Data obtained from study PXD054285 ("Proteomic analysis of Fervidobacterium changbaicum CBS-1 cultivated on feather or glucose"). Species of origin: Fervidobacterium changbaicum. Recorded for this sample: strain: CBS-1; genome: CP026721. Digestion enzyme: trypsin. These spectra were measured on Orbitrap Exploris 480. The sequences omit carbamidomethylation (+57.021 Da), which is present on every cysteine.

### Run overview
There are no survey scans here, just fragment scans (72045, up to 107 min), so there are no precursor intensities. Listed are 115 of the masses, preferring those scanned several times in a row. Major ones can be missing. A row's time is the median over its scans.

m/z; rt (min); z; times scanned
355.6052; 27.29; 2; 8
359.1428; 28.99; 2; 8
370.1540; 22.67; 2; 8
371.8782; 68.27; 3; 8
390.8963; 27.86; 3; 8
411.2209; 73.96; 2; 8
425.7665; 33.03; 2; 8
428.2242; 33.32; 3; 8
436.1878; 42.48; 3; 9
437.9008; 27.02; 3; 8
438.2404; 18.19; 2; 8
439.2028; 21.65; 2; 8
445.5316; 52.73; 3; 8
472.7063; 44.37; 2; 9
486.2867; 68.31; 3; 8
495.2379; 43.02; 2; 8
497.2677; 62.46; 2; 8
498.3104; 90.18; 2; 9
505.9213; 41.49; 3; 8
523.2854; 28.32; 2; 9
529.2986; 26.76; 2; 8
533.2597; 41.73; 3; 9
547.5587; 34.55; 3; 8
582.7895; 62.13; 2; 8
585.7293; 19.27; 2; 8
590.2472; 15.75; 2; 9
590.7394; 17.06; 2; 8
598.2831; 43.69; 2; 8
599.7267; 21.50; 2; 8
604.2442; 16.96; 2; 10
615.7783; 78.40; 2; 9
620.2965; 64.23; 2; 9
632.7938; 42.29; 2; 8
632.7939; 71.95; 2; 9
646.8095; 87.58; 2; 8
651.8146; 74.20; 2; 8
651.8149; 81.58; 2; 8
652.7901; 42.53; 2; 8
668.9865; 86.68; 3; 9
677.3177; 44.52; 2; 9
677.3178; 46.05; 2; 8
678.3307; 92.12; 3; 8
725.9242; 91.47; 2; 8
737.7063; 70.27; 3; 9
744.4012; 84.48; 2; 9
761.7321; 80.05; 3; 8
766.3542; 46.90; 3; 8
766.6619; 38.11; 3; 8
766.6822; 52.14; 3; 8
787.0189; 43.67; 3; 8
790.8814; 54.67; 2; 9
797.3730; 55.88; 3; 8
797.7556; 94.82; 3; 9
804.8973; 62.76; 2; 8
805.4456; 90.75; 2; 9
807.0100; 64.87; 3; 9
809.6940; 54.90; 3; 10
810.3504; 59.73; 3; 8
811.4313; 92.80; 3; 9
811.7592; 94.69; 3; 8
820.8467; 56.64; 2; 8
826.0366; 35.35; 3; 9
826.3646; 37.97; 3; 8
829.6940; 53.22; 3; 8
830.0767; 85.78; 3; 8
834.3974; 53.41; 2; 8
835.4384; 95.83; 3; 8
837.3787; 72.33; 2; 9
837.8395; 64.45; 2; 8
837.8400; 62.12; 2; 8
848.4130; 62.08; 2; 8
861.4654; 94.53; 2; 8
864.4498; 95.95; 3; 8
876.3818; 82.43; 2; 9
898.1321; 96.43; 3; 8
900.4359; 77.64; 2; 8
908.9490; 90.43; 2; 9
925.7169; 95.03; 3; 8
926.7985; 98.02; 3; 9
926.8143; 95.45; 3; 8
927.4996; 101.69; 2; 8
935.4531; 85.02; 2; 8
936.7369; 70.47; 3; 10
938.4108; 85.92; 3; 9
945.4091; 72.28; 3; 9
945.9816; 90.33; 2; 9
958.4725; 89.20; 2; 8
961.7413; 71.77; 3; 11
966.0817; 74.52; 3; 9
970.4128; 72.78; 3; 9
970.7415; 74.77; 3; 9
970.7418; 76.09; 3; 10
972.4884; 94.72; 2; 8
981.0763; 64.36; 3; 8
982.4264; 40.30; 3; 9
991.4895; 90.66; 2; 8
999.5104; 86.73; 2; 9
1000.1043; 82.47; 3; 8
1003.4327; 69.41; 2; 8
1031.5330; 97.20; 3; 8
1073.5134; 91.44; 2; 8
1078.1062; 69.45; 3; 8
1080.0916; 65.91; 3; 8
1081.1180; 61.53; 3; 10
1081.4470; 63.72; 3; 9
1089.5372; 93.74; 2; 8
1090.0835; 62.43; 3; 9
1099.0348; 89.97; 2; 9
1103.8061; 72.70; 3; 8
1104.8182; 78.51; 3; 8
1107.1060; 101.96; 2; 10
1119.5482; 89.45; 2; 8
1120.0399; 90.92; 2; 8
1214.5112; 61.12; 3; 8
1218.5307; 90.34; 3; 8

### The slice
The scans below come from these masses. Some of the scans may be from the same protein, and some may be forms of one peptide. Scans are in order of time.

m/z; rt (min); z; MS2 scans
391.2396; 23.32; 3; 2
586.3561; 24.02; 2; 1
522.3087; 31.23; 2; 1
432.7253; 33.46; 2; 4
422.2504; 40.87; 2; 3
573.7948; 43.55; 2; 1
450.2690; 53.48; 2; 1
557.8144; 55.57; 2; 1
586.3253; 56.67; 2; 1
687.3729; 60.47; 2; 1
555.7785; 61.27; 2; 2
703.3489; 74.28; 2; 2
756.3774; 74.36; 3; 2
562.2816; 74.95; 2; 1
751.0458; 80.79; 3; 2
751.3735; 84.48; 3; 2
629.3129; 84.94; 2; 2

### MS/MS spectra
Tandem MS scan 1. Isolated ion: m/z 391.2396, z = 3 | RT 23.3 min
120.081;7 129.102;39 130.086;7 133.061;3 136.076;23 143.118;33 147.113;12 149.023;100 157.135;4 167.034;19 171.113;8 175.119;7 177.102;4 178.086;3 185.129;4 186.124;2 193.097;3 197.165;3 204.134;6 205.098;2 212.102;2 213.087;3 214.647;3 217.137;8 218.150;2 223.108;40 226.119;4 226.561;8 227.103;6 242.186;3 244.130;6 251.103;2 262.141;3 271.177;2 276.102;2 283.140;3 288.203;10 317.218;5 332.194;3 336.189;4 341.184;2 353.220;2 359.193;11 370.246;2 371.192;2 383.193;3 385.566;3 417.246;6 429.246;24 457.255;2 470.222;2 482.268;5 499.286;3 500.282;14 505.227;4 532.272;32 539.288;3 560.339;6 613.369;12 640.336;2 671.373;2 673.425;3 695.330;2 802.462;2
Peak identities: 147.11 y_1 +K; 204.13 y_2 +G; 317.22 y_3 +L; 560.34 y_5 +DK; 673.43 y_6 +L; 802.46 y_7 +E; 242.19 b_2 +KL; 370.25 b_3 +Q; 499.29 b_4 +E; 129.10 y_1-H2O; 130.09 y_1-NH3; 186.12 y_2-H2O; 214.65 y_4-NH3^2; 457.26 y_8-NH3^2; 353.22 b_3-NH3; 385.57 precursor-NH3^3
Potential peptides:
1. KLQELDKLGK, 90%
Source protein: PLP-dependent aminotransferase family protein (CBS1_01045, A0ABX5QUP2)

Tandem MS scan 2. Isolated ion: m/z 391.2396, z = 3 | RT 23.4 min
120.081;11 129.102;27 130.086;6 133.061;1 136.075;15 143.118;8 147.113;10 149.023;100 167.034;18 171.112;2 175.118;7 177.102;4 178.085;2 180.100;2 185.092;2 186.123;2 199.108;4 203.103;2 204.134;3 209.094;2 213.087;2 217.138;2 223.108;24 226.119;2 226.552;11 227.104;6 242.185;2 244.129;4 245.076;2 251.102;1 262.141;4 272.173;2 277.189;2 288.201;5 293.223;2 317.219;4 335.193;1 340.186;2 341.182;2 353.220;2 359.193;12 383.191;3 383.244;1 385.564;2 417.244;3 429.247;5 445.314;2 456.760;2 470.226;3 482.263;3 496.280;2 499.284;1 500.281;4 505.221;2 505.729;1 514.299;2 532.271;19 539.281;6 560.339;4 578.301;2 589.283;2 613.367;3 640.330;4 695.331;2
Same precursor as scan 1 and at about the same time. The peaks in common include scan 1's b_2, b_4, y_1, y_2, y_3 and y_5.
Peak identities: 147.11 y_1 +K; 204.13 y_2 +G; 317.22 y_3 +L; 445.31 y_4 +K; 560.34 y_5 +D; 242.19 b_2 +KL; 499.28 b_4 +QE; 129.10 y_1-H2O; 130.09 y_1-NH3; 186.12 y_2-H2O; 456.76 y_8-H2O^2; 353.22 b_3-NH3; 482.26 b_4-NH3; 385.56 precursor-NH3^3
Potential peptides:
1. KLQELDKLGK, 90%
Source protein: PLP-dependent aminotransferase family protein (CBS1_01045, A0ABX5QUP2)

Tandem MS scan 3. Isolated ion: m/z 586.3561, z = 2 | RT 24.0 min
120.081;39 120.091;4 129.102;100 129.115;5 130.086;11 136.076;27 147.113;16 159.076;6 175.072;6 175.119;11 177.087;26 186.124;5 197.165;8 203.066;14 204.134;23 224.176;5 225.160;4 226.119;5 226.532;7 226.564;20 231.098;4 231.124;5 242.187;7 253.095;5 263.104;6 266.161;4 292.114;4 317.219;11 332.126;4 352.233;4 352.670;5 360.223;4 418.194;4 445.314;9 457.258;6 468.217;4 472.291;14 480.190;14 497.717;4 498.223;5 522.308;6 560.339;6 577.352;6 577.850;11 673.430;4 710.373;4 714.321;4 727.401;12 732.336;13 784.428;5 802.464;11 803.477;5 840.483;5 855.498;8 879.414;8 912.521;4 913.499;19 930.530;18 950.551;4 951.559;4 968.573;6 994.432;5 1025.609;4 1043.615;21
Same neutral mass as scan 1, in a different charge state. Shared peaks include scan 1's b_2, y_1, y_2, y_3, y_5, y_6 and y_7.
Peak identities: 147.11 y_1 +K; 204.13 y_2 +G; 317.22 y_3 +L; 445.31 y_4 +K; 560.34 y_5 +D; 673.43 y_6 +L; 802.46 y_7 +E; 930.53 y_8 +Q; 1043.62 y_9 +L; 522.31 y_9^2; 242.19 b_2 +KL; 727.40 b_6; 855.50 b_7 +K; 968.57 b_8 +L; 1025.61 b_9 +G; 129.10 y_1-H2O; 130.09 y_1-NH3; 186.12 y_2-H2O; 912.52 y_8-H2O; 913.50 y_8-NH3; 457.26 y_8-NH3^2; 224.18 b_2-H2O; 225.16 b_2-NH3; 352.23 b_3-H2O; 710.37 b_6-NH3; 950.55 b_8-H2O; 951.56 b_8-NH3; 577.35 precursor-H2O^2; 577.85 precursor-NH3^2
Potential peptides:
1. KLQELDKLGK, 99%
Source protein: PLP-dependent aminotransferase family protein (CBS1_01045, A0ABX5QUP2)

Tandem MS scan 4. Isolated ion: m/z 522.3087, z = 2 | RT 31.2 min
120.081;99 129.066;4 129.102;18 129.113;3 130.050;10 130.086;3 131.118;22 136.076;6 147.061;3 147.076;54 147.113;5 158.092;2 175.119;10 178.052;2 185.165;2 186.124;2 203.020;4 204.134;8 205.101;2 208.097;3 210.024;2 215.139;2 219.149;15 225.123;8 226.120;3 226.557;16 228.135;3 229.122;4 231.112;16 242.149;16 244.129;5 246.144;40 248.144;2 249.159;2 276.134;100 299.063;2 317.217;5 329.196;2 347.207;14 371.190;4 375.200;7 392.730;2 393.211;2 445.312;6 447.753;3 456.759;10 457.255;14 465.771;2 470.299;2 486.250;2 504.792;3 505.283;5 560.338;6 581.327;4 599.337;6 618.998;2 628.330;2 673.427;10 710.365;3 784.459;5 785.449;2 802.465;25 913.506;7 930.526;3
Relative to scan 1, the neutral mass is about 128.09 Da lighter. The peaks in common include scan 1's y_1, y_2, y_3, y_5, y_6 and y_7. Shifted by that mass: scan 1's b_3 to 242.15 (b_2 here), b_4 to 371.19 (b_3 here).
Peak identities: 147.11 y_1 +K; 204.13 y_2 +G; 317.22 y_3 +L; 445.31 y_4 +K; 560.34 y_5 +D; 673.43 y_6 +L; 802.47 y_7 +E; 930.53 y_8 +Q; 465.77 y_8^2; 242.15 b_2 +LQ; 371.19 b_3 +E; 129.10 y_1-H2O; 130.09 y_1-NH3; 186.12 y_2-H2O; 784.46 y_7-H2O; 392.73 y_7-H2O^2; 913.51 y_8-NH3; 456.76 y_8-H2O^2; 457.26 y_8-NH3^2; 225.12 b_2-NH3; 710.37 b_6-NH3; 470.30 internal-LDKL
Potential peptides:
1. LQELDKLGK, 99%
Source protein: PLP-dependent aminotransferase family protein (CBS1_01045, A0ABX5QUP2)

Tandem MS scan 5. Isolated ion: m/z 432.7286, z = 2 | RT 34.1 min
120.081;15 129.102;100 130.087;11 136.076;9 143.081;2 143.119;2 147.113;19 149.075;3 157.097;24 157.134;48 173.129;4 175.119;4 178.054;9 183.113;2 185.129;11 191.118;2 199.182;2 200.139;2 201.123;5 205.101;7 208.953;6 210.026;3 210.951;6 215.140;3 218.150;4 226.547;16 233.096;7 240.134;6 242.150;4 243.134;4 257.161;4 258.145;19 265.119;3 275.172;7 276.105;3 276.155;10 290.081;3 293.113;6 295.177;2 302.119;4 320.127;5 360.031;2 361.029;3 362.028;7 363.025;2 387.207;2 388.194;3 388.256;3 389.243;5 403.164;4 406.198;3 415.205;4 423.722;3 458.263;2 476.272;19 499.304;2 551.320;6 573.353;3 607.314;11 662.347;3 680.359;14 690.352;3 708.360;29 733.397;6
Peak identities: 147.11 y_1 +K; 276.16 y_2 +E; 389.24 y_3 +L; 476.27 y_4 +S; 607.31 y_5 +M; 708.36 y_6 +T; 157.10 b_2 +GV; 258.15 b_3 +T; 130.09 y_1-NH3; 458.26 y_4-H2O; 690.35 y_6-H2O; 240.13 b_3-H2O; 129.10 a_2; 423.72 precursor-H2O^2; 173.13 internal-VT-CO; 183.11 internal-VT-H2O; 201.12 internal-VT; 205.10 internal-TM-CO; 215.14 internal-LE-CO; 233.10 internal-TM; 243.13 internal-LE; 302.12 internal-TMS-H2O; 320.13 internal-TMS
Potential peptides:
1. GVTMSLEK, 99%
Source protein: PLP-dependent aminotransferase family protein (CBS1_01045, A0ABX5QUP2)

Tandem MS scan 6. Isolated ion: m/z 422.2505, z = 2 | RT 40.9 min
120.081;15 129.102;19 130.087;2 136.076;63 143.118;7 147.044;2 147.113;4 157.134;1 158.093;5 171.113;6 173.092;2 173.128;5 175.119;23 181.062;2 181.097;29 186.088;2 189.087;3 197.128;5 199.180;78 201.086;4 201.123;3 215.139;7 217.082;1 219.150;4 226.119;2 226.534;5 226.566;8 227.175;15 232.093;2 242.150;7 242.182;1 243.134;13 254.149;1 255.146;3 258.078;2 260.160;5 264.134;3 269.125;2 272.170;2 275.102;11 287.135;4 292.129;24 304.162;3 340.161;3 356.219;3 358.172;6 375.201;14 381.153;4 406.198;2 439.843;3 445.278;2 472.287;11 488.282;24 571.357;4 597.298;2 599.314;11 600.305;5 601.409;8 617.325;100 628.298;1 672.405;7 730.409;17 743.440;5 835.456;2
Peak identities: 175.12 y_1 +R; 304.16 y_2 +E; 375.20 y_3 +A; 488.28 y_4 +I; 617.33 y_5 +E; 730.41 y_6 +I; 227.18 b_2 +LI; 356.22 b_3 +E; 158.09 y_1-NH3; 287.14 y_2-NH3; 358.17 y_3-NH3; 599.31 y_5-H2O; 600.31 y_5-NH3; 199.18 a_2; 173.09 internal-AE-CO; 201.09 internal-AE; 215.14 internal-IE-CO; 243.13 internal-IE
Potential peptides:
1. LIEIAER, 99%
Source protein: PLP-dependent aminotransferase family protein (CBS1_01045, A0ABX5QUP2)
Apparently also in the isolation window: VATVSLPR [z=2] - 171.11 b_2; 272.17 y_2; 472.29 y_4; 571.36 y_5; 672.41 y_6; 743.44 y_7

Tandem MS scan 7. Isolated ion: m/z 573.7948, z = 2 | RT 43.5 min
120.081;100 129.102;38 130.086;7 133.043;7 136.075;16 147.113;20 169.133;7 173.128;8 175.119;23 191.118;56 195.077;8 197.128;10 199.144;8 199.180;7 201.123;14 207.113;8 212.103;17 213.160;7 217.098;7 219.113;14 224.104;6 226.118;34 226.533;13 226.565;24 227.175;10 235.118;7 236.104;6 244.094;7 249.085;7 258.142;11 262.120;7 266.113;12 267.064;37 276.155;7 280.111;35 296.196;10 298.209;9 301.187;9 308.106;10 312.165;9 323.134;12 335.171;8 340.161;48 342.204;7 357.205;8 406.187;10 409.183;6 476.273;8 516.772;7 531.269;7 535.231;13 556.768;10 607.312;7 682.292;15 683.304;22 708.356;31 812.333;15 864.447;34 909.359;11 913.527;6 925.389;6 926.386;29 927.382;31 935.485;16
Relative to scan 5, the neutral mass is about 282.13 Da heavier. Shared peaks include that scan's y_1, y_2, y_4, y_5 and y_6.
Peak identities: 147.11 y_1 +K; 276.16 y_2 +E; 476.27 y_4 +SL; 607.31 y_5 +M; 708.36 y_6 +T; 864.45 y_8 +GV; 935.49 y_9 +A; 516.77 y_10^2 +P; 212.10 b_2 +NP; 340.16 b_4 +AG; 129.10 y_1-H2O; 130.09 y_1-NH3; 258.14 y_2-H2O; 195.08 b_2-NH3; 266.11 b_3-NH3; 323.13 b_4-NH3; 312.17 a_4; 226.12 internal-PAG
Potential peptides:
1. NPAGVTMSLEK, 99%
Source protein: PLP-dependent aminotransferase family protein (CBS1_01045, A0ABX5QUP2)

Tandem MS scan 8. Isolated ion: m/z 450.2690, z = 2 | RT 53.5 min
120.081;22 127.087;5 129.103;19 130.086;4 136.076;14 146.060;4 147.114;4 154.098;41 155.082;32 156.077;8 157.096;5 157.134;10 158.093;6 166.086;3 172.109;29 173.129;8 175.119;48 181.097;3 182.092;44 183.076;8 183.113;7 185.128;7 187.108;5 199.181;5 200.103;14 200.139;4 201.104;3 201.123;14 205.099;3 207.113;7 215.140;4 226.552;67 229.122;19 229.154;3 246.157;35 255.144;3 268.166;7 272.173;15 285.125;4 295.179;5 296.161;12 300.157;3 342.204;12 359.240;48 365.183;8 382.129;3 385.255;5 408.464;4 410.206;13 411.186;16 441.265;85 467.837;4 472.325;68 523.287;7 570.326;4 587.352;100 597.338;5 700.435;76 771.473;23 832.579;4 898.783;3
Peak identities: 175.12 y_1 +R; 246.16 y_2 +A; 359.24 y_3 +I; 472.33 y_4 +L; 587.35 y_5 +D; 700.44 y_6 +L; 771.47 y_7 +A; 200.10 b_2 +QA; 158.09 y_1-NH3; 570.33 y_5-NH3; 182.09 b_2-H2O; 183.08 b_2-NH3; 295.18 b_3-H2O; 296.16 b_3-NH3; 410.21 b_4-H2O; 411.19 b_4-NH3; 523.29 b_5-H2O; 172.11 a_2; 441.27 precursor-H2O^2; 157.13 internal-AL-CO; 185.13 internal-AL; 300.16 internal-ALD; 342.20 internal-LDL
Potential peptides:
1. QALDLIAR, 99%
Source protein: PLP-dependent aminotransferase family protein (CBS1_01045, A0ABX5QUP2)

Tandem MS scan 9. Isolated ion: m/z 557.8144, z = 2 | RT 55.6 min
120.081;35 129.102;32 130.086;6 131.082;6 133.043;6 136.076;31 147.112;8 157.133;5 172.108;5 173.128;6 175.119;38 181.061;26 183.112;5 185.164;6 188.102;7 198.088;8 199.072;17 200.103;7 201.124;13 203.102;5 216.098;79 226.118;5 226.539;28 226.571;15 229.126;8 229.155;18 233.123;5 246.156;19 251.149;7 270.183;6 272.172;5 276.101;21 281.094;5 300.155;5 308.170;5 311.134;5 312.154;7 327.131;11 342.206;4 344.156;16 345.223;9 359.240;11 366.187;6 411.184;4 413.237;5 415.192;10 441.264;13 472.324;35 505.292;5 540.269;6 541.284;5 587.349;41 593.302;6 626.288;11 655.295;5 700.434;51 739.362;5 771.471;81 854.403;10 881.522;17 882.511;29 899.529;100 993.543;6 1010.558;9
Relative to scan 8, this peptide measures about 215.09 Da heavier. Recurring here: that scan's y_1, y_2, y_3, y_4, y_5, y_6 and y_7. Moved by the same mass: scan 8's b_2 to 415.19 (b_4 here).
Peak identities: 175.12 y_1 +R; 246.16 y_2 +A; 359.24 y_3 +I; 472.32 y_4 +L; 587.35 y_5 +D; 700.43 y_6 +L; 771.47 y_7 +A; 899.53 y_8 +Q; 216.10 b_2 +SQ; 344.16 b_3 +Q; 415.19 b_4 +A; 229.13 y_2-NH3; 342.21 y_6-NH3^2; 881.52 y_8-H2O; 882.51 y_8-NH3; 441.26 y_8-H2O^2; 1010.56 y_9-NH3; 505.29 y_9-H2O^2; 198.09 b_2-H2O; 199.07 b_2-NH3; 327.13 b_3-NH3; 739.36 b_7-NH3; 188.10 a_2; 172.11 internal-QA-CO; 200.10 internal-QA; 300.16 internal-ALD; 413.24 internal-ALDL
Potential peptides:
1. SQQALDLIAR, 99%
Source protein: PLP-dependent aminotransferase family protein (CBS1_01045, A0ABX5QUP2)

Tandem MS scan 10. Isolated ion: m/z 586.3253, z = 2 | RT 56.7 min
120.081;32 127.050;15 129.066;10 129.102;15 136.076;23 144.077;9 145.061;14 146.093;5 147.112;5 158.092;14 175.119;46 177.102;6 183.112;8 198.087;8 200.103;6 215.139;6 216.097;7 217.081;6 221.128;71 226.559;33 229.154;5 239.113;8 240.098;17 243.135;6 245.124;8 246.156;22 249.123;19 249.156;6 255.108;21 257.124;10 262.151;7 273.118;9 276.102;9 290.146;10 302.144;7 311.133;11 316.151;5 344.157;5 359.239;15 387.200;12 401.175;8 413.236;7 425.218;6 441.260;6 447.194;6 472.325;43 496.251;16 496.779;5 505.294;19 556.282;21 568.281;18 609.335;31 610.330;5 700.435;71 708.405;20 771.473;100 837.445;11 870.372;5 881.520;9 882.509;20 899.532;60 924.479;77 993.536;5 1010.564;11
Compared with scan 9, the neutral mass is about 57.02 Da heavier. Recurring here: scan 9's y_1, y_2, y_3, y_4, y_6, y_7 and y_8. Shifted by that mass: scan 9's b_2 to 273.12 (b_3 here), b_3 to 401.18 (b_4 here).
Peak identities: 175.12 y_1 +R; 246.16 y_2 +A; 359.24 y_3 +I; 472.33 y_4 +L; 700.44 y_6 +LD; 771.47 y_7 +A; 899.53 y_8 +Q; 145.06 b_2 +GS; 273.12 b_3 +Q; 401.18 b_4 +Q; 158.09 y_1-NH3; 881.52 y_8-H2O; 882.51 y_8-NH3; 441.26 y_8-H2O^2; 1010.56 y_9-NH3; 505.29 y_9-H2O^2; 127.05 b_2-H2O; 255.11 b_3-H2O; 245.12 a_3; 198.09 internal-SQ-H2O; 200.10 internal-QA; 216.10 internal-SQ; 257.12 internal-QQ; 344.16 internal-SQQ; 413.24 internal-ALDL
Potential peptides:
1. GSQQALDLIAR, 99%
Source protein: PLP-dependent aminotransferase family protein (CBS1_01045, A0ABX5QUP2)

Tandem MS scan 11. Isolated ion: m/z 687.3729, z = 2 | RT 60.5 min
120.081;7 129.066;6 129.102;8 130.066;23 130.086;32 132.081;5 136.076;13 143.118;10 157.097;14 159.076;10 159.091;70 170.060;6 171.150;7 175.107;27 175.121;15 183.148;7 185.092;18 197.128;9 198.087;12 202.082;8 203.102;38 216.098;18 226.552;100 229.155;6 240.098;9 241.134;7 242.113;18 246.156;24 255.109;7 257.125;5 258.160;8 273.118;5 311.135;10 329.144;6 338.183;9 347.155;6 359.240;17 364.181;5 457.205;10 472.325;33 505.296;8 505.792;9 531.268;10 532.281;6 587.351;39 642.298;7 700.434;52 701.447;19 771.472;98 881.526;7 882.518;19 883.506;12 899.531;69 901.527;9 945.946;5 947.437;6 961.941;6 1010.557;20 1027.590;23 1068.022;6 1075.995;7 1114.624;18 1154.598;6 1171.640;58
Compared with scan 10, the neutral mass is about 202.10 Da heavier. Shared peaks include scan 10's y_1, y_2, y_3, y_4, y_6, y_7 and y_8. Moved by the same mass: that scan's b_2 to 347.16 (b_4 here).
Peak identities: 175.12 y_1 +R; 246.16 y_2 +A; 359.24 y_3 +I; 472.33 y_4 +L; 587.35 y_5 +D; 700.43 y_6 +L; 771.47 y_7 +A; 899.53 y_8 +Q; 1027.59 y_9 +Q; 1114.62 y_10 +S; 1171.64 y_11 +G; 203.10 b_2 +TT; 347.16 b_4 +GS; 881.53 y_8-H2O; 1010.56 y_9-NH3; 505.30 y_9-H2O^2; 185.09 b_2-H2O; 242.11 b_3-H2O; 329.14 b_4-H2O; 457.21 b_5-H2O; 175.11 a_2; 159.08 internal-TG; 198.09 internal-SQ-H2O; 216.10 internal-SQ; 255.11 internal-GSQ-H2O; 257.13 internal-QQ; 273.12 internal-GSQ
Potential peptides:
1. TTGSQQALDLIAR, 99%
Source protein: PLP-dependent aminotransferase family protein (CBS1_01045, A0ABX5QUP2)

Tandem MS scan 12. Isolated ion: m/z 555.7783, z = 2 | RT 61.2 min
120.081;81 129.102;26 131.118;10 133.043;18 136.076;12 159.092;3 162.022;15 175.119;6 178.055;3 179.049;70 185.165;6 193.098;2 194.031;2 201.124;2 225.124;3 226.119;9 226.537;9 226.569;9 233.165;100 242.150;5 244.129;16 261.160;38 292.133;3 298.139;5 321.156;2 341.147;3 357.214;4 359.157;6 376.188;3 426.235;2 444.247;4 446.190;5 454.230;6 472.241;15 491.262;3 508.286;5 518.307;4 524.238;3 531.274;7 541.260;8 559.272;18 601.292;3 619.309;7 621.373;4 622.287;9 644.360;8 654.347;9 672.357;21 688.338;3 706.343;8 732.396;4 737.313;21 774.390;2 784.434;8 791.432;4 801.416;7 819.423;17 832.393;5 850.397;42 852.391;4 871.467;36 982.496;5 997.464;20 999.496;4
Peak identities: 179.05 y_1 +C; 292.13 y_2 +I; 622.29 y_5 +KDS; 737.31 y_6 +D; 850.40 y_7 +L; 997.46 y_8 +F; 261.16 b_2 +IF; 732.40 b_6; 819.42 b_7 +S; 832.39 y_7-H2O; 801.42 b_7-H2O; 233.17 a_2; 791.43 a_7; 201.12 internal-SI; 244.13 internal-DK; 357.21 internal-LDK; 359.16 internal-DKD; 376.19 internal-FLD; 444.25 internal-KDSI; 446.19 internal-DKDS; 472.24 internal-LDKD; 120.08 Imm-F; 133.04 Imm-C(cam)
Potential peptides:
1. IFLDKDSIC, 99%
Source protein: PLP-dependent aminotransferase family protein (CBS1_01045, A0ABX5QUP2)

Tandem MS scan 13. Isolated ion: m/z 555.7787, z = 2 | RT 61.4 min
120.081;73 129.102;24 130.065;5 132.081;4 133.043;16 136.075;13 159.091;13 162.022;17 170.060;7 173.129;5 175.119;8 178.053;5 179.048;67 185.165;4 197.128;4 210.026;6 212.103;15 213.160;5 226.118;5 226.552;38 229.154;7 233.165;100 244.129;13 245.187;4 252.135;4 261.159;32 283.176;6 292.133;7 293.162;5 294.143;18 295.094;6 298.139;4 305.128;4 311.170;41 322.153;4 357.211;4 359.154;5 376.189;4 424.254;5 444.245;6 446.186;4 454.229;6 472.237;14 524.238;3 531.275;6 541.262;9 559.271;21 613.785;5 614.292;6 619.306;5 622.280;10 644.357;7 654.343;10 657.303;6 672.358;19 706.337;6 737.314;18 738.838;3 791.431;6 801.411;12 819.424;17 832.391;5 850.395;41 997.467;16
The same precursor as scan 12 and at about the same time. Shared peaks include that scan's b_2, b_7, y_1, y_2, y_5, y_6, y_7 and y_8.
Peak identities: 179.05 y_1 +C; 292.13 y_2 +I; 622.28 y_5 +KDS; 737.31 y_6 +D; 850.40 y_7 +L; 997.47 y_8 +F; 261.16 b_2 +IF; 819.42 b_7; 832.39 y_7-H2O; 801.41 b_7-H2O; 233.17 a_2; 791.43 a_7; 244.13 internal-DK; 357.21 internal-LDK; 359.15 internal-DKD; 376.19 internal-FLD; 444.25 internal-KDSI; 446.19 internal-DKDS; 472.24 internal-LDKD; 120.08 Imm-F; 133.04 Imm-C(cam)
Potential peptides:
1. IFLDKDSIC, 99%
Source protein: PLP-dependent aminotransferase family protein (CBS1_01045, A0ABX5QUP2)

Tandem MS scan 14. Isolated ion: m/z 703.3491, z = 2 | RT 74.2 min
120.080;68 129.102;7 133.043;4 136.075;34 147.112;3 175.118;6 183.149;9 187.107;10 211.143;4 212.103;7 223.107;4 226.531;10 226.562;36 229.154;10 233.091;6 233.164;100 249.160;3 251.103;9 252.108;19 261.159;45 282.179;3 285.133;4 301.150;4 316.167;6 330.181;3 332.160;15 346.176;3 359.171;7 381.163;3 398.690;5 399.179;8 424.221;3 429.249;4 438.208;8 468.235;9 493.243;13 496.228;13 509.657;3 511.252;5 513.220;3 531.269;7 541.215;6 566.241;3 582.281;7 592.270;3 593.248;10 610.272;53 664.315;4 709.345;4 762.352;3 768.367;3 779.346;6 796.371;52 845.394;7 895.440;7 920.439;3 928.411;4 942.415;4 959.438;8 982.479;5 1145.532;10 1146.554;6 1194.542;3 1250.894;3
Peak identities: 187.11 y_2 +PA; 301.15 y_3 +N; 438.21 y_4 +H; 796.37 y_7 +PNF; 398.69 y_7^2; 895.44 y_8 +V; 982.48 y_9 +S; 1145.53 y_10 +Y; 261.16 b_2 +FI; 424.22 b_3 +Y; 511.25 b_4 +S; 779.35 y_7-NH3; 493.24 b_4-H2O; 233.16 a_2; 212.10 internal-PN; 223.11 internal-YS-CO; 233.09 internal-YS-H2O; 251.10 internal-YS; 252.11 internal-HN; 285.13 internal-FH; 359.17 internal-PNF; 399.18 internal-NFH; 496.23 internal-PNFH; 513.22 internal-NFHN; 610.27 internal-PNFHN; 120.08 Imm-F; 136.08 Imm-Y
Potential peptides:
1. FIYSVPNFHNPA, 99%
Source protein: PLP-dependent aminotransferase family protein (CBS1_01045, A0ABX5QUP2)

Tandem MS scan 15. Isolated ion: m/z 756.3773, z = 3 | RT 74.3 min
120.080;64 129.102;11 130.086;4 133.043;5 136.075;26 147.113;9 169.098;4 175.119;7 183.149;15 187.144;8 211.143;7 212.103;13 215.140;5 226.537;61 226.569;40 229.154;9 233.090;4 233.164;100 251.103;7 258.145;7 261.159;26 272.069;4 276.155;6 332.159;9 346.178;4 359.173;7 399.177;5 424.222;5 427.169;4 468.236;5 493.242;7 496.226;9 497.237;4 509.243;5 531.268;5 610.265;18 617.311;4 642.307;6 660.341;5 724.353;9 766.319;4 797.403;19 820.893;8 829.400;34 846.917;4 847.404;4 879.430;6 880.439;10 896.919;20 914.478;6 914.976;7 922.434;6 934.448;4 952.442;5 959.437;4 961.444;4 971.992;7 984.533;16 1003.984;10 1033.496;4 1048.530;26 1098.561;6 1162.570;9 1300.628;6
Compared with scan 14, the neutral mass is about 861.43 Da heavier. Shared peaks include scan 14's b_2 and b_3. Moved by the same mass, divided by the ion's charge: that scan's y_2 to 1048.53 (y_10 here), y_3 to 1162.57 (y_11 here), y_7^2 to 829.40 (y_15^2 here).
Peak identities: 147.11 y_1 +K; 276.16 y_2 +E; 724.35 y_6; 880.44 y_8 +GV; 1048.53 y_10 +PA; 1162.57 y_11 +N; 829.40 y_15^2; 1003.98 y_18^2 +YSV; 261.16 b_2 +FI; 424.22 b_3 +Y; 129.10 y_1-H2O; 130.09 y_1-NH3; 258.15 y_2-H2O; 934.45 y_9-NH3; 984.53 y_10-CH4SO; 797.40 y_15-CH4SO^2; 820.89 y_15-NH3^2; 493.24 b_4-H2O; 233.16 a_2; 169.10 internal-PA; 212.10 internal-PN; 233.09 internal-YS-H2O; 251.10 internal-YS; 359.17 internal-PNF; 399.18 internal-NFH; 496.23 internal-PNFH; 120.08 Imm-F; 136.08 Imm-Y
Potential peptides:
1. FIYSVPNFHNPAGVTM(ox)SLEK, 90%
Source protein: PLP-dependent aminotransferase family protein (CBS1_01045, A0ABX5QUP2)

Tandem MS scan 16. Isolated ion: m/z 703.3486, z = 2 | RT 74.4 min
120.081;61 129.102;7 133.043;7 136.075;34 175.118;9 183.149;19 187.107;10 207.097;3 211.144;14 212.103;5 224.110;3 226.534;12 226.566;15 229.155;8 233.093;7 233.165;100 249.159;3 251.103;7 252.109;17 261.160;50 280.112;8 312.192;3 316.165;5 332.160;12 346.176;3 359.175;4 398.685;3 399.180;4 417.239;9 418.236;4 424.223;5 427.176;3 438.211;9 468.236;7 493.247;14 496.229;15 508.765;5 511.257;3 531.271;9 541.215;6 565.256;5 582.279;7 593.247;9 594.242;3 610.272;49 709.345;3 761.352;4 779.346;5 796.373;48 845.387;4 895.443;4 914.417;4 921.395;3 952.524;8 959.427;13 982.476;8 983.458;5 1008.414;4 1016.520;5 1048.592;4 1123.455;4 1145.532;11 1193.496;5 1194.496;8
Same precursor as scan 14 and at about the same time. Recurring here: scan 14's b_4, y_2, y_4, y_7, y_7^2, y_8, y_9 and y_10.
Peak identities: 187.11 y_2 +PA; 438.21 y_4 +HN; 796.37 y_7 +PNF; 398.69 y_7^2; 895.44 y_8 +V; 982.48 y_9 +S; 1145.53 y_10 +Y; 261.16 b_2 +FI; 424.22 b_3 +Y; 511.26 b_4 +S; 779.35 y_7-NH3; 493.25 b_4-H2O; 233.17 a_2; 212.10 internal-PN; 233.09 internal-YS-H2O; 251.10 internal-YS; 252.11 internal-HN; 399.18 internal-NFH; 496.23 internal-PNFH; 610.27 internal-PNFHN; 120.08 Imm-F; 136.08 Imm-Y
Potential peptides:
1. FIYSVPNFHNPA, 99%
Source protein: PLP-dependent aminotransferase family protein (CBS1_01045, A0ABX5QUP2)

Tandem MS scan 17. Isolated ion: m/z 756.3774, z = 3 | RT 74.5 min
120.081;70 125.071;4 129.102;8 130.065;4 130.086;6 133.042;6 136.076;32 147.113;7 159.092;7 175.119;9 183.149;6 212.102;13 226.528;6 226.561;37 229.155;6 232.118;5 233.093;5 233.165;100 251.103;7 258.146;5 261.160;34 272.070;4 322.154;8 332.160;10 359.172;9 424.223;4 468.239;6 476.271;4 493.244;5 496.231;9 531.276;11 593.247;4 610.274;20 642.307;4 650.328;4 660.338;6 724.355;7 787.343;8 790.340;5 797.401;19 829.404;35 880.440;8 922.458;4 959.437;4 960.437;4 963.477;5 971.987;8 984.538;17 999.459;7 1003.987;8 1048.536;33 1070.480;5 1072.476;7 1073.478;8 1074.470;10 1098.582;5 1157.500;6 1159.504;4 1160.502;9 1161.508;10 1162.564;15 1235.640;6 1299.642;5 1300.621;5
Same precursor as scan 15 and at about the same time. The peaks in common include that scan's b_2, b_3, y_1, y_6, y_8, y_10, y_15^2 and y_18^2.
Peak identities: 147.11 y_1 +K; 476.27 y_4 +SLE; 724.36 y_6 +TM(ox); 880.44 y_8 +GV; 1048.54 y_10 +PA; 1299.64 y_12 +HN; 650.33 y_12^2; 829.40 y_15^2 +PNF; 922.46 y_17^2 +SV; 1003.99 y_18^2 +Y; 261.16 b_2 +FI; 424.22 b_3 +Y; 129.10 y_1-H2O; 130.09 y_1-NH3; 258.15 y_2-H2O; 984.54 y_10-CH4SO; 1098.58 y_11-CH4SO; 1235.64 y_12-CH4SO; 797.40 y_15-CH4SO^2; 971.99 y_18-CH4SO^2; 493.24 b_4-H2O; 233.17 a_2; 212.10 internal-PN; 233.09 internal-YS-H2O; 251.10 internal-YS; 359.17 internal-PNF; 496.23 internal-PNFH; 610.27 internal-PNFHN; 120.08 Imm-F; 136.08 Imm-Y
Potential peptides:
1. FIYSVPNFHNPAGVTM(ox)SLEK, 99%
Source protein: PLP-dependent aminotransferase family protein (CBS1_01045, A0ABX5QUP2)

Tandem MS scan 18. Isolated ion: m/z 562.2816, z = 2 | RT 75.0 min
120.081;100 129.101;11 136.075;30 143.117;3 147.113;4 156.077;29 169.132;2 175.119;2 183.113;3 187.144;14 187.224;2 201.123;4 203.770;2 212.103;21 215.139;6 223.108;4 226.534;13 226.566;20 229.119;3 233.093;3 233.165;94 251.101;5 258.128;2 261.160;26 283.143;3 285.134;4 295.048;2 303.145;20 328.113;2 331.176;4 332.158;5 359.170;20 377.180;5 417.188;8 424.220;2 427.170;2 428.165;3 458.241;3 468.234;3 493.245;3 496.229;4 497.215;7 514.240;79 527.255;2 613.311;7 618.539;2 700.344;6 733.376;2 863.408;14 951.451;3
Relative to scan 16, this peptide measures about 282.13 Da lighter. Shared peaks include scan 16's b_2 and b_3. Moved by the same mass: scan 16's y_4 to 156.08 (y_1 here), y_7 to 514.24 (y_4 here), y_8 to 613.31 (y_5 here), y_9 to 700.34 (y_6 here), y_10 to 863.41 (y_7 here).
Peak identities: 156.08 y_1 +H; 303.15 y_2 +F; 417.19 y_3 +N; 514.24 y_4 +P; 613.31 y_5 +V; 700.34 y_6 +S; 863.41 y_7 +Y; 261.16 b_2 +FI; 424.22 b_3 +Y; 285.13 y_2-H2O; 496.23 y_4-H2O; 497.22 y_4-NH3; 493.25 b_4-H2O; 951.45 b_8-NH3; 233.17 a_2; 212.10 internal-PN; 223.11 internal-YS-CO; 233.09 internal-YS-H2O; 251.10 internal-YS; 359.17 internal-PNF; 458.24 internal-VPNF; 120.08 Imm-F; 136.08 Imm-Y
Potential peptides:
1. FIYSVPNFH, 99%
Source protein: PLP-dependent aminotransferase family protein (CBS1_01045, A0ABX5QUP2)

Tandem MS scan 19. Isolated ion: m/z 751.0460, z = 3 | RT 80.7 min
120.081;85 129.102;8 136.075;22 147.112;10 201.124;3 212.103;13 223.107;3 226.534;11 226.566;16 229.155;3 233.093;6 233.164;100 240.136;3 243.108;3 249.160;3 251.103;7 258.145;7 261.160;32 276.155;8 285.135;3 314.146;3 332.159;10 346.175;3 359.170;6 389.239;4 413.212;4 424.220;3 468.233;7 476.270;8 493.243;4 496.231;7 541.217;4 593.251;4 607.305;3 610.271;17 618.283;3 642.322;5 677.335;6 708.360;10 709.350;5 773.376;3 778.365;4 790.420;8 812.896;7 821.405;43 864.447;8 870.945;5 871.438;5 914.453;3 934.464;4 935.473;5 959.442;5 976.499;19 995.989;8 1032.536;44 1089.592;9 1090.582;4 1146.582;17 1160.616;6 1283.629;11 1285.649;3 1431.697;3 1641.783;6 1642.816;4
Against scan 15, this peptide measures about 15.99 Da lighter. Shared peaks include that scan's b_2, b_3, y_1 and y_2. Shifted by that mass, divided by the ion's charge: that scan's y_6 to 708.36, y_8 to 864.45, y_10 to 1032.54, y_11 to 1146.58, y_18^2 to 995.99.
Peak identities: 147.11 y_1 +K; 276.16 y_2 +E; 389.24 y_3 +L; 476.27 y_4 +S; 607.31 y_5 +M; 708.36 y_6 +T; 864.45 y_8 +GV; 935.47 y_9 +A; 1032.54 y_10 +P; 1146.58 y_11 +N; 1283.63 y_12 +H; 642.32 y_12^2; 1641.78 y_15 +PNF; 870.95 y_16^2 +V; 914.45 y_17^2 +S; 995.99 y_18^2 +Y; 261.16 b_2 +FI; 424.22 b_3 +Y; 821.41 b_7; 129.10 y_1-H2O; 258.15 y_2-H2O; 346.18 y_6-NH3^2; 812.90 y_15-NH3^2; 493.24 b_4-H2O; 233.16 a_2; 201.12 internal-VT; 212.10 internal-PN; 223.11 internal-YS-CO; 233.09 internal-TM; 251.10 internal-YS; 285.14 internal-FH; 359.17 internal-PNF; 496.23 internal-PNFH; 610.27 internal-PNFHN; 120.08 Imm-F; 136.08 Imm-Y
Potential peptides:
1. FIYSVPNFHNPAGVTMSLEK, 99%
Source protein: PLP-dependent aminotransferase family protein (CBS1_01045, A0ABX5QUP2)

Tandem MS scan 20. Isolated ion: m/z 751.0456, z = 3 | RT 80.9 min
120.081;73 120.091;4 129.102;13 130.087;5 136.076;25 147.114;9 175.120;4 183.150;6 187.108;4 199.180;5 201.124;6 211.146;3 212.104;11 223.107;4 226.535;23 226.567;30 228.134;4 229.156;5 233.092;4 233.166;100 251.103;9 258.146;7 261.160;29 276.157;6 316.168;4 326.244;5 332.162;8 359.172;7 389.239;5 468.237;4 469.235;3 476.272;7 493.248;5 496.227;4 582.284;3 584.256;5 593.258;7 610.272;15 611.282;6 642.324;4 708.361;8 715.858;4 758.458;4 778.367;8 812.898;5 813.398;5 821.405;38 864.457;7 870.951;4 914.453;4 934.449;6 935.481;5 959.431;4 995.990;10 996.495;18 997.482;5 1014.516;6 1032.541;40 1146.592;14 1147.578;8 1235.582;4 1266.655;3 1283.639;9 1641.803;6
Same precursor as scan 19 and at about the same time. Recurring here: that scan's y_10, y_11, y_12, y_12^2, y_15, y_16^2, y_17^2 and y_18^2.
Peak identities: 147.11 y_1 +K; 276.16 y_2 +E; 389.24 y_3 +L; 476.27 y_4 +S; 708.36 y_6 +TM; 864.46 y_8 +GV; 935.48 y_9 +A; 1032.54 y_10 +P; 1146.59 y_11 +N; 1283.64 y_12 +H; 642.32 y_12^2; 715.86 y_13^2 +F; 1641.80 y_15 +PN; 870.95 y_16^2 +V; 914.45 y_17^2 +S; 995.99 y_18^2 +Y; 261.16 b_2 +FI; 129.10 y_1-H2O; 130.09 y_1-NH3; 258.15 y_2-H2O; 1014.52 y_10-H2O; 812.90 y_15-NH3^2; 493.25 b_4-H2O; 233.17 a_2; 187.11 internal-SV; 201.12 internal-VT; 212.10 internal-PN; 223.11 internal-YS-CO; 228.13 internal-AGV; 233.09 internal-YS-H2O; 251.10 internal-YS; 332.16 internal-VTM; 359.17 internal-PNF; 496.23 internal-PNFH; 610.27 internal-PNFHN; 120.08 Imm-F; 136.08 Imm-Y; 813.40 y_15-NH3^2 iso1; 996.50 y_18^2 iso1
Potential peptides:
1. FIYSVPNFHNPAGVTMSLEK, 99%
Source protein: PLP-dependent aminotransferase family protein (CBS1_01045, A0ABX5QUP2)

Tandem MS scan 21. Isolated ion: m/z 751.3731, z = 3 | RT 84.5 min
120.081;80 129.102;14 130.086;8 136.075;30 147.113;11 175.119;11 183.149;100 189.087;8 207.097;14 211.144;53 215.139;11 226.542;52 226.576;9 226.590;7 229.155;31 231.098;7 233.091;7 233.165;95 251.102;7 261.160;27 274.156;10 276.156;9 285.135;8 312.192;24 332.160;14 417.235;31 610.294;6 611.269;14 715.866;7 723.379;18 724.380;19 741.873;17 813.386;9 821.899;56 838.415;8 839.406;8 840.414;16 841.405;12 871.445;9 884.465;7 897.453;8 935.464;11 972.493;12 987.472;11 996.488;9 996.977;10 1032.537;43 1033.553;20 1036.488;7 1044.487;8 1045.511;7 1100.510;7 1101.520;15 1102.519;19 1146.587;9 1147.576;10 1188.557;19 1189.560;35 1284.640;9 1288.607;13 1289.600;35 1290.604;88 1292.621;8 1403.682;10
Against scan 19, the neutral mass is about 0.98 Da heavier. Shared peaks include that scan's b_2, y_1, y_2, y_10 and y_11. Shifted by that mass, divided by the ion's charge: scan 19's y_16^2 to 871.45, y_18^2 to 996.49.
Peak identities: 147.11 y_1 +K; 276.16 y_2 +E; 1032.54 y_10; 1146.59 y_11 +N; 715.87 y_13^2 +FH; 821.90 y_15^2 +PN(deam); 871.45 y_16^2 +V; 996.49 y_18^2 +YS; 261.16 b_2 +FI; 129.10 y_1-H2O; 130.09 y_1-NH3; 813.39 y_15-NH3^2; 987.47 y_18-H2O^2; 1044.49 b_19-H2O^2; 233.17 a_2; 120.08 Imm-F; 136.08 Imm-Y
Potential peptides:
1. FIYSVPN(deam)FHNPAGVTMSLEK, 55%
2. FIYSVPNFHN(deam)PAGVTMSLEK, 35%
Source protein: PLP-dependent aminotransferase family protein (CBS1_01045, A0ABX5QUP2)

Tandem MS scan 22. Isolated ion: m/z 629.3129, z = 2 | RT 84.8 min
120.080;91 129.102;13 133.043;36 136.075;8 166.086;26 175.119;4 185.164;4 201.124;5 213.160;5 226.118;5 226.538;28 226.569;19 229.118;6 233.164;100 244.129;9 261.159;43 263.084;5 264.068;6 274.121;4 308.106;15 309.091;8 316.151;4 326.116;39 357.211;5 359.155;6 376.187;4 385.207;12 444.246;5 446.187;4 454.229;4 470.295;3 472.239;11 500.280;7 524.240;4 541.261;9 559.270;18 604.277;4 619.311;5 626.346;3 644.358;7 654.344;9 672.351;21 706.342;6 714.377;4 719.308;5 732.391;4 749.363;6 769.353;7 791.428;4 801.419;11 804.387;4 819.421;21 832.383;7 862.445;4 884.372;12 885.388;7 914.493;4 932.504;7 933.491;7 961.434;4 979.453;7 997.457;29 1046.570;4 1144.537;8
Against scan 13, the neutral mass is about 147.07 Da heavier. Recurring here: that scan's b_2 and b_7. Moved by the same mass: that scan's y_1 to 326.12 (y_2 here), y_5 to 769.35 (y_6 here), y_6 to 884.37 (y_7 here), y_7 to 997.46 (y_8 here), y_8 to 1144.54 (y_9 here).
Peak identities: 166.09 y_1 +F; 326.12 y_2 +C; 769.35 y_6; 884.37 y_7 +D; 997.46 y_8 +L; 1144.54 y_9 +F; 261.16 b_2 +IF; 732.39 b_6; 819.42 b_7 +S; 932.50 b_8 +I; 308.11 y_2-H2O; 979.45 y_8-H2O; 714.38 b_6-H2O; 801.42 b_7-H2O; 914.49 b_8-H2O; 233.16 a_2; 791.43 a_7; 201.12 internal-SI; 229.12 internal-LD; 244.13 internal-DK; 274.12 internal-IC; 316.15 internal-DSI; 357.21 internal-LDK; 359.16 internal-DKD; 376.19 internal-FLD; 444.25 internal-KDSI; 446.19 internal-DKDS; 472.24 internal-LDKD; 120.08 Imm-F; 133.04 Imm-C(cam)
Potential peptides:
1. IFLDKDSICF, 99%
Source protein: PLP-dependent aminotransferase family protein (CBS1_01045, A0ABX5QUP2)

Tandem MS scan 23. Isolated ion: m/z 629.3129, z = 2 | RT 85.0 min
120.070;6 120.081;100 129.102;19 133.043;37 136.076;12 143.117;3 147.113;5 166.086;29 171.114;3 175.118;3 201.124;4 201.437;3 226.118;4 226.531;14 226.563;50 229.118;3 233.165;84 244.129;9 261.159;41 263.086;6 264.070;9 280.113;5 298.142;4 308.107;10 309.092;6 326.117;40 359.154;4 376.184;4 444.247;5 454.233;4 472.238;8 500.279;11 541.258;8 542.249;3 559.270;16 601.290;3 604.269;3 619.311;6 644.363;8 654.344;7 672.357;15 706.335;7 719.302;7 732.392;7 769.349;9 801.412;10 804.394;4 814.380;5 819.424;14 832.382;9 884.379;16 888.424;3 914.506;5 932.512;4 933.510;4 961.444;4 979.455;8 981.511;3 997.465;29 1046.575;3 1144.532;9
The same precursor as scan 22 and at about the same time. The peaks in common include scan 22's b_7, b_8, y_1, y_2, y_6, y_7, y_8 and y_9.
Peak identities: 166.09 y_1 +F; 326.12 y_2 +C; 769.35 y_6; 884.38 y_7 +D; 997.47 y_8 +L; 1144.53 y_9 +F; 261.16 b_2 +IF; 732.39 b_6; 819.42 b_7 +S; 932.51 b_8 +I; 308.11 y_2-H2O; 979.46 y_8-H2O; 801.41 b_7-H2O; 233.17 a_2; 201.12 internal-SI; 229.12 internal-LD; 244.13 internal-DK; 359.15 internal-DKD; 376.18 internal-FLD; 444.25 internal-KDSI; 472.24 internal-LDKD; 120.08 Imm-F; 133.04 Imm-C(cam); 933.51 b_8 iso1
Potential peptides:
1. IFLDKDSICF, 99%
Source protein: PLP-dependent aminotransferase family protein (CBS1_01045, A0ABX5QUP2)

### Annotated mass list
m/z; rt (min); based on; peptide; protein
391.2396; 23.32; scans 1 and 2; KLQELDKLGK; PLP-dependent aminotransferase family protein (A0ABX5QUP2)
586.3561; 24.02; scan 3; KLQELDKLGK; PLP-dependent aminotransferase family protein (A0ABX5QUP2)
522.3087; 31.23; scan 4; LQELDKLGK; PLP-dependent aminotransferase family protein (A0ABX5QUP2)
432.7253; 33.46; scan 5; GVTMSLEK; PLP-dependent aminotransferase family protein (A0ABX5QUP2)
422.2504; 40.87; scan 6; LIEIAER; PLP-dependent aminotransferase family protein (A0ABX5QUP2)
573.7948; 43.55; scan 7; NPAGVTMSLEK; PLP-dependent aminotransferase family protein (A0ABX5QUP2)
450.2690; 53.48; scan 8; QALDLIAR; PLP-dependent aminotransferase family protein (A0ABX5QUP2)
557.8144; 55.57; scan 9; SQQALDLIAR; PLP-dependent aminotransferase family protein (A0ABX5QUP2)
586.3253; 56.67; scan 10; GSQQALDLIAR; PLP-dependent aminotransferase family protein (A0ABX5QUP2)
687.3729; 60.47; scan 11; TTGSQQALDLIAR; PLP-dependent aminotransferase family protein (A0ABX5QUP2)
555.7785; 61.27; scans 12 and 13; IFLDKDSIC; PLP-dependent aminotransferase family protein (A0ABX5QUP2)
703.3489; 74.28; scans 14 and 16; FIYSVPNFHNPA; PLP-dependent aminotransferase family protein (A0ABX5QUP2)
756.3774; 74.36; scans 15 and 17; FIYSVPNFHNPAGVTM(ox)SLEK; PLP-dependent aminotransferase family protein (A0ABX5QUP2)
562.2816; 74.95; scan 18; FIYSVPNFH; PLP-dependent aminotransferase family protein (A0ABX5QUP2)
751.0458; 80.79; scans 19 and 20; FIYSVPNFHNPAGVTMSLEK; PLP-dependent aminotransferase family protein (A0ABX5QUP2)
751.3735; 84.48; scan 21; FIYSVPN(deam)FHNPAGVTMSLEK (site uncertain); PLP-dependent aminotransferase family protein (A0ABX5QUP2)
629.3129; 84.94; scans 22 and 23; IFLDKDSICF; PLP-dependent aminotransferase family protein (A0ABX5QUP2)

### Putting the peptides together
- Scans 1, 2, 3, 4, 5, 6, 7, 8, 9, 10, 11, 12, 13, 14, 15, 16, 17, 18, 19, 20, 21, 22 and 23: 14 peptides of PLP-dependent aminotransferase family protein (CBS1_01045, A0ABX5QUP2). These scans cover residues 101-123, 161-170, 176-195 and 199-205 of its 411 residues.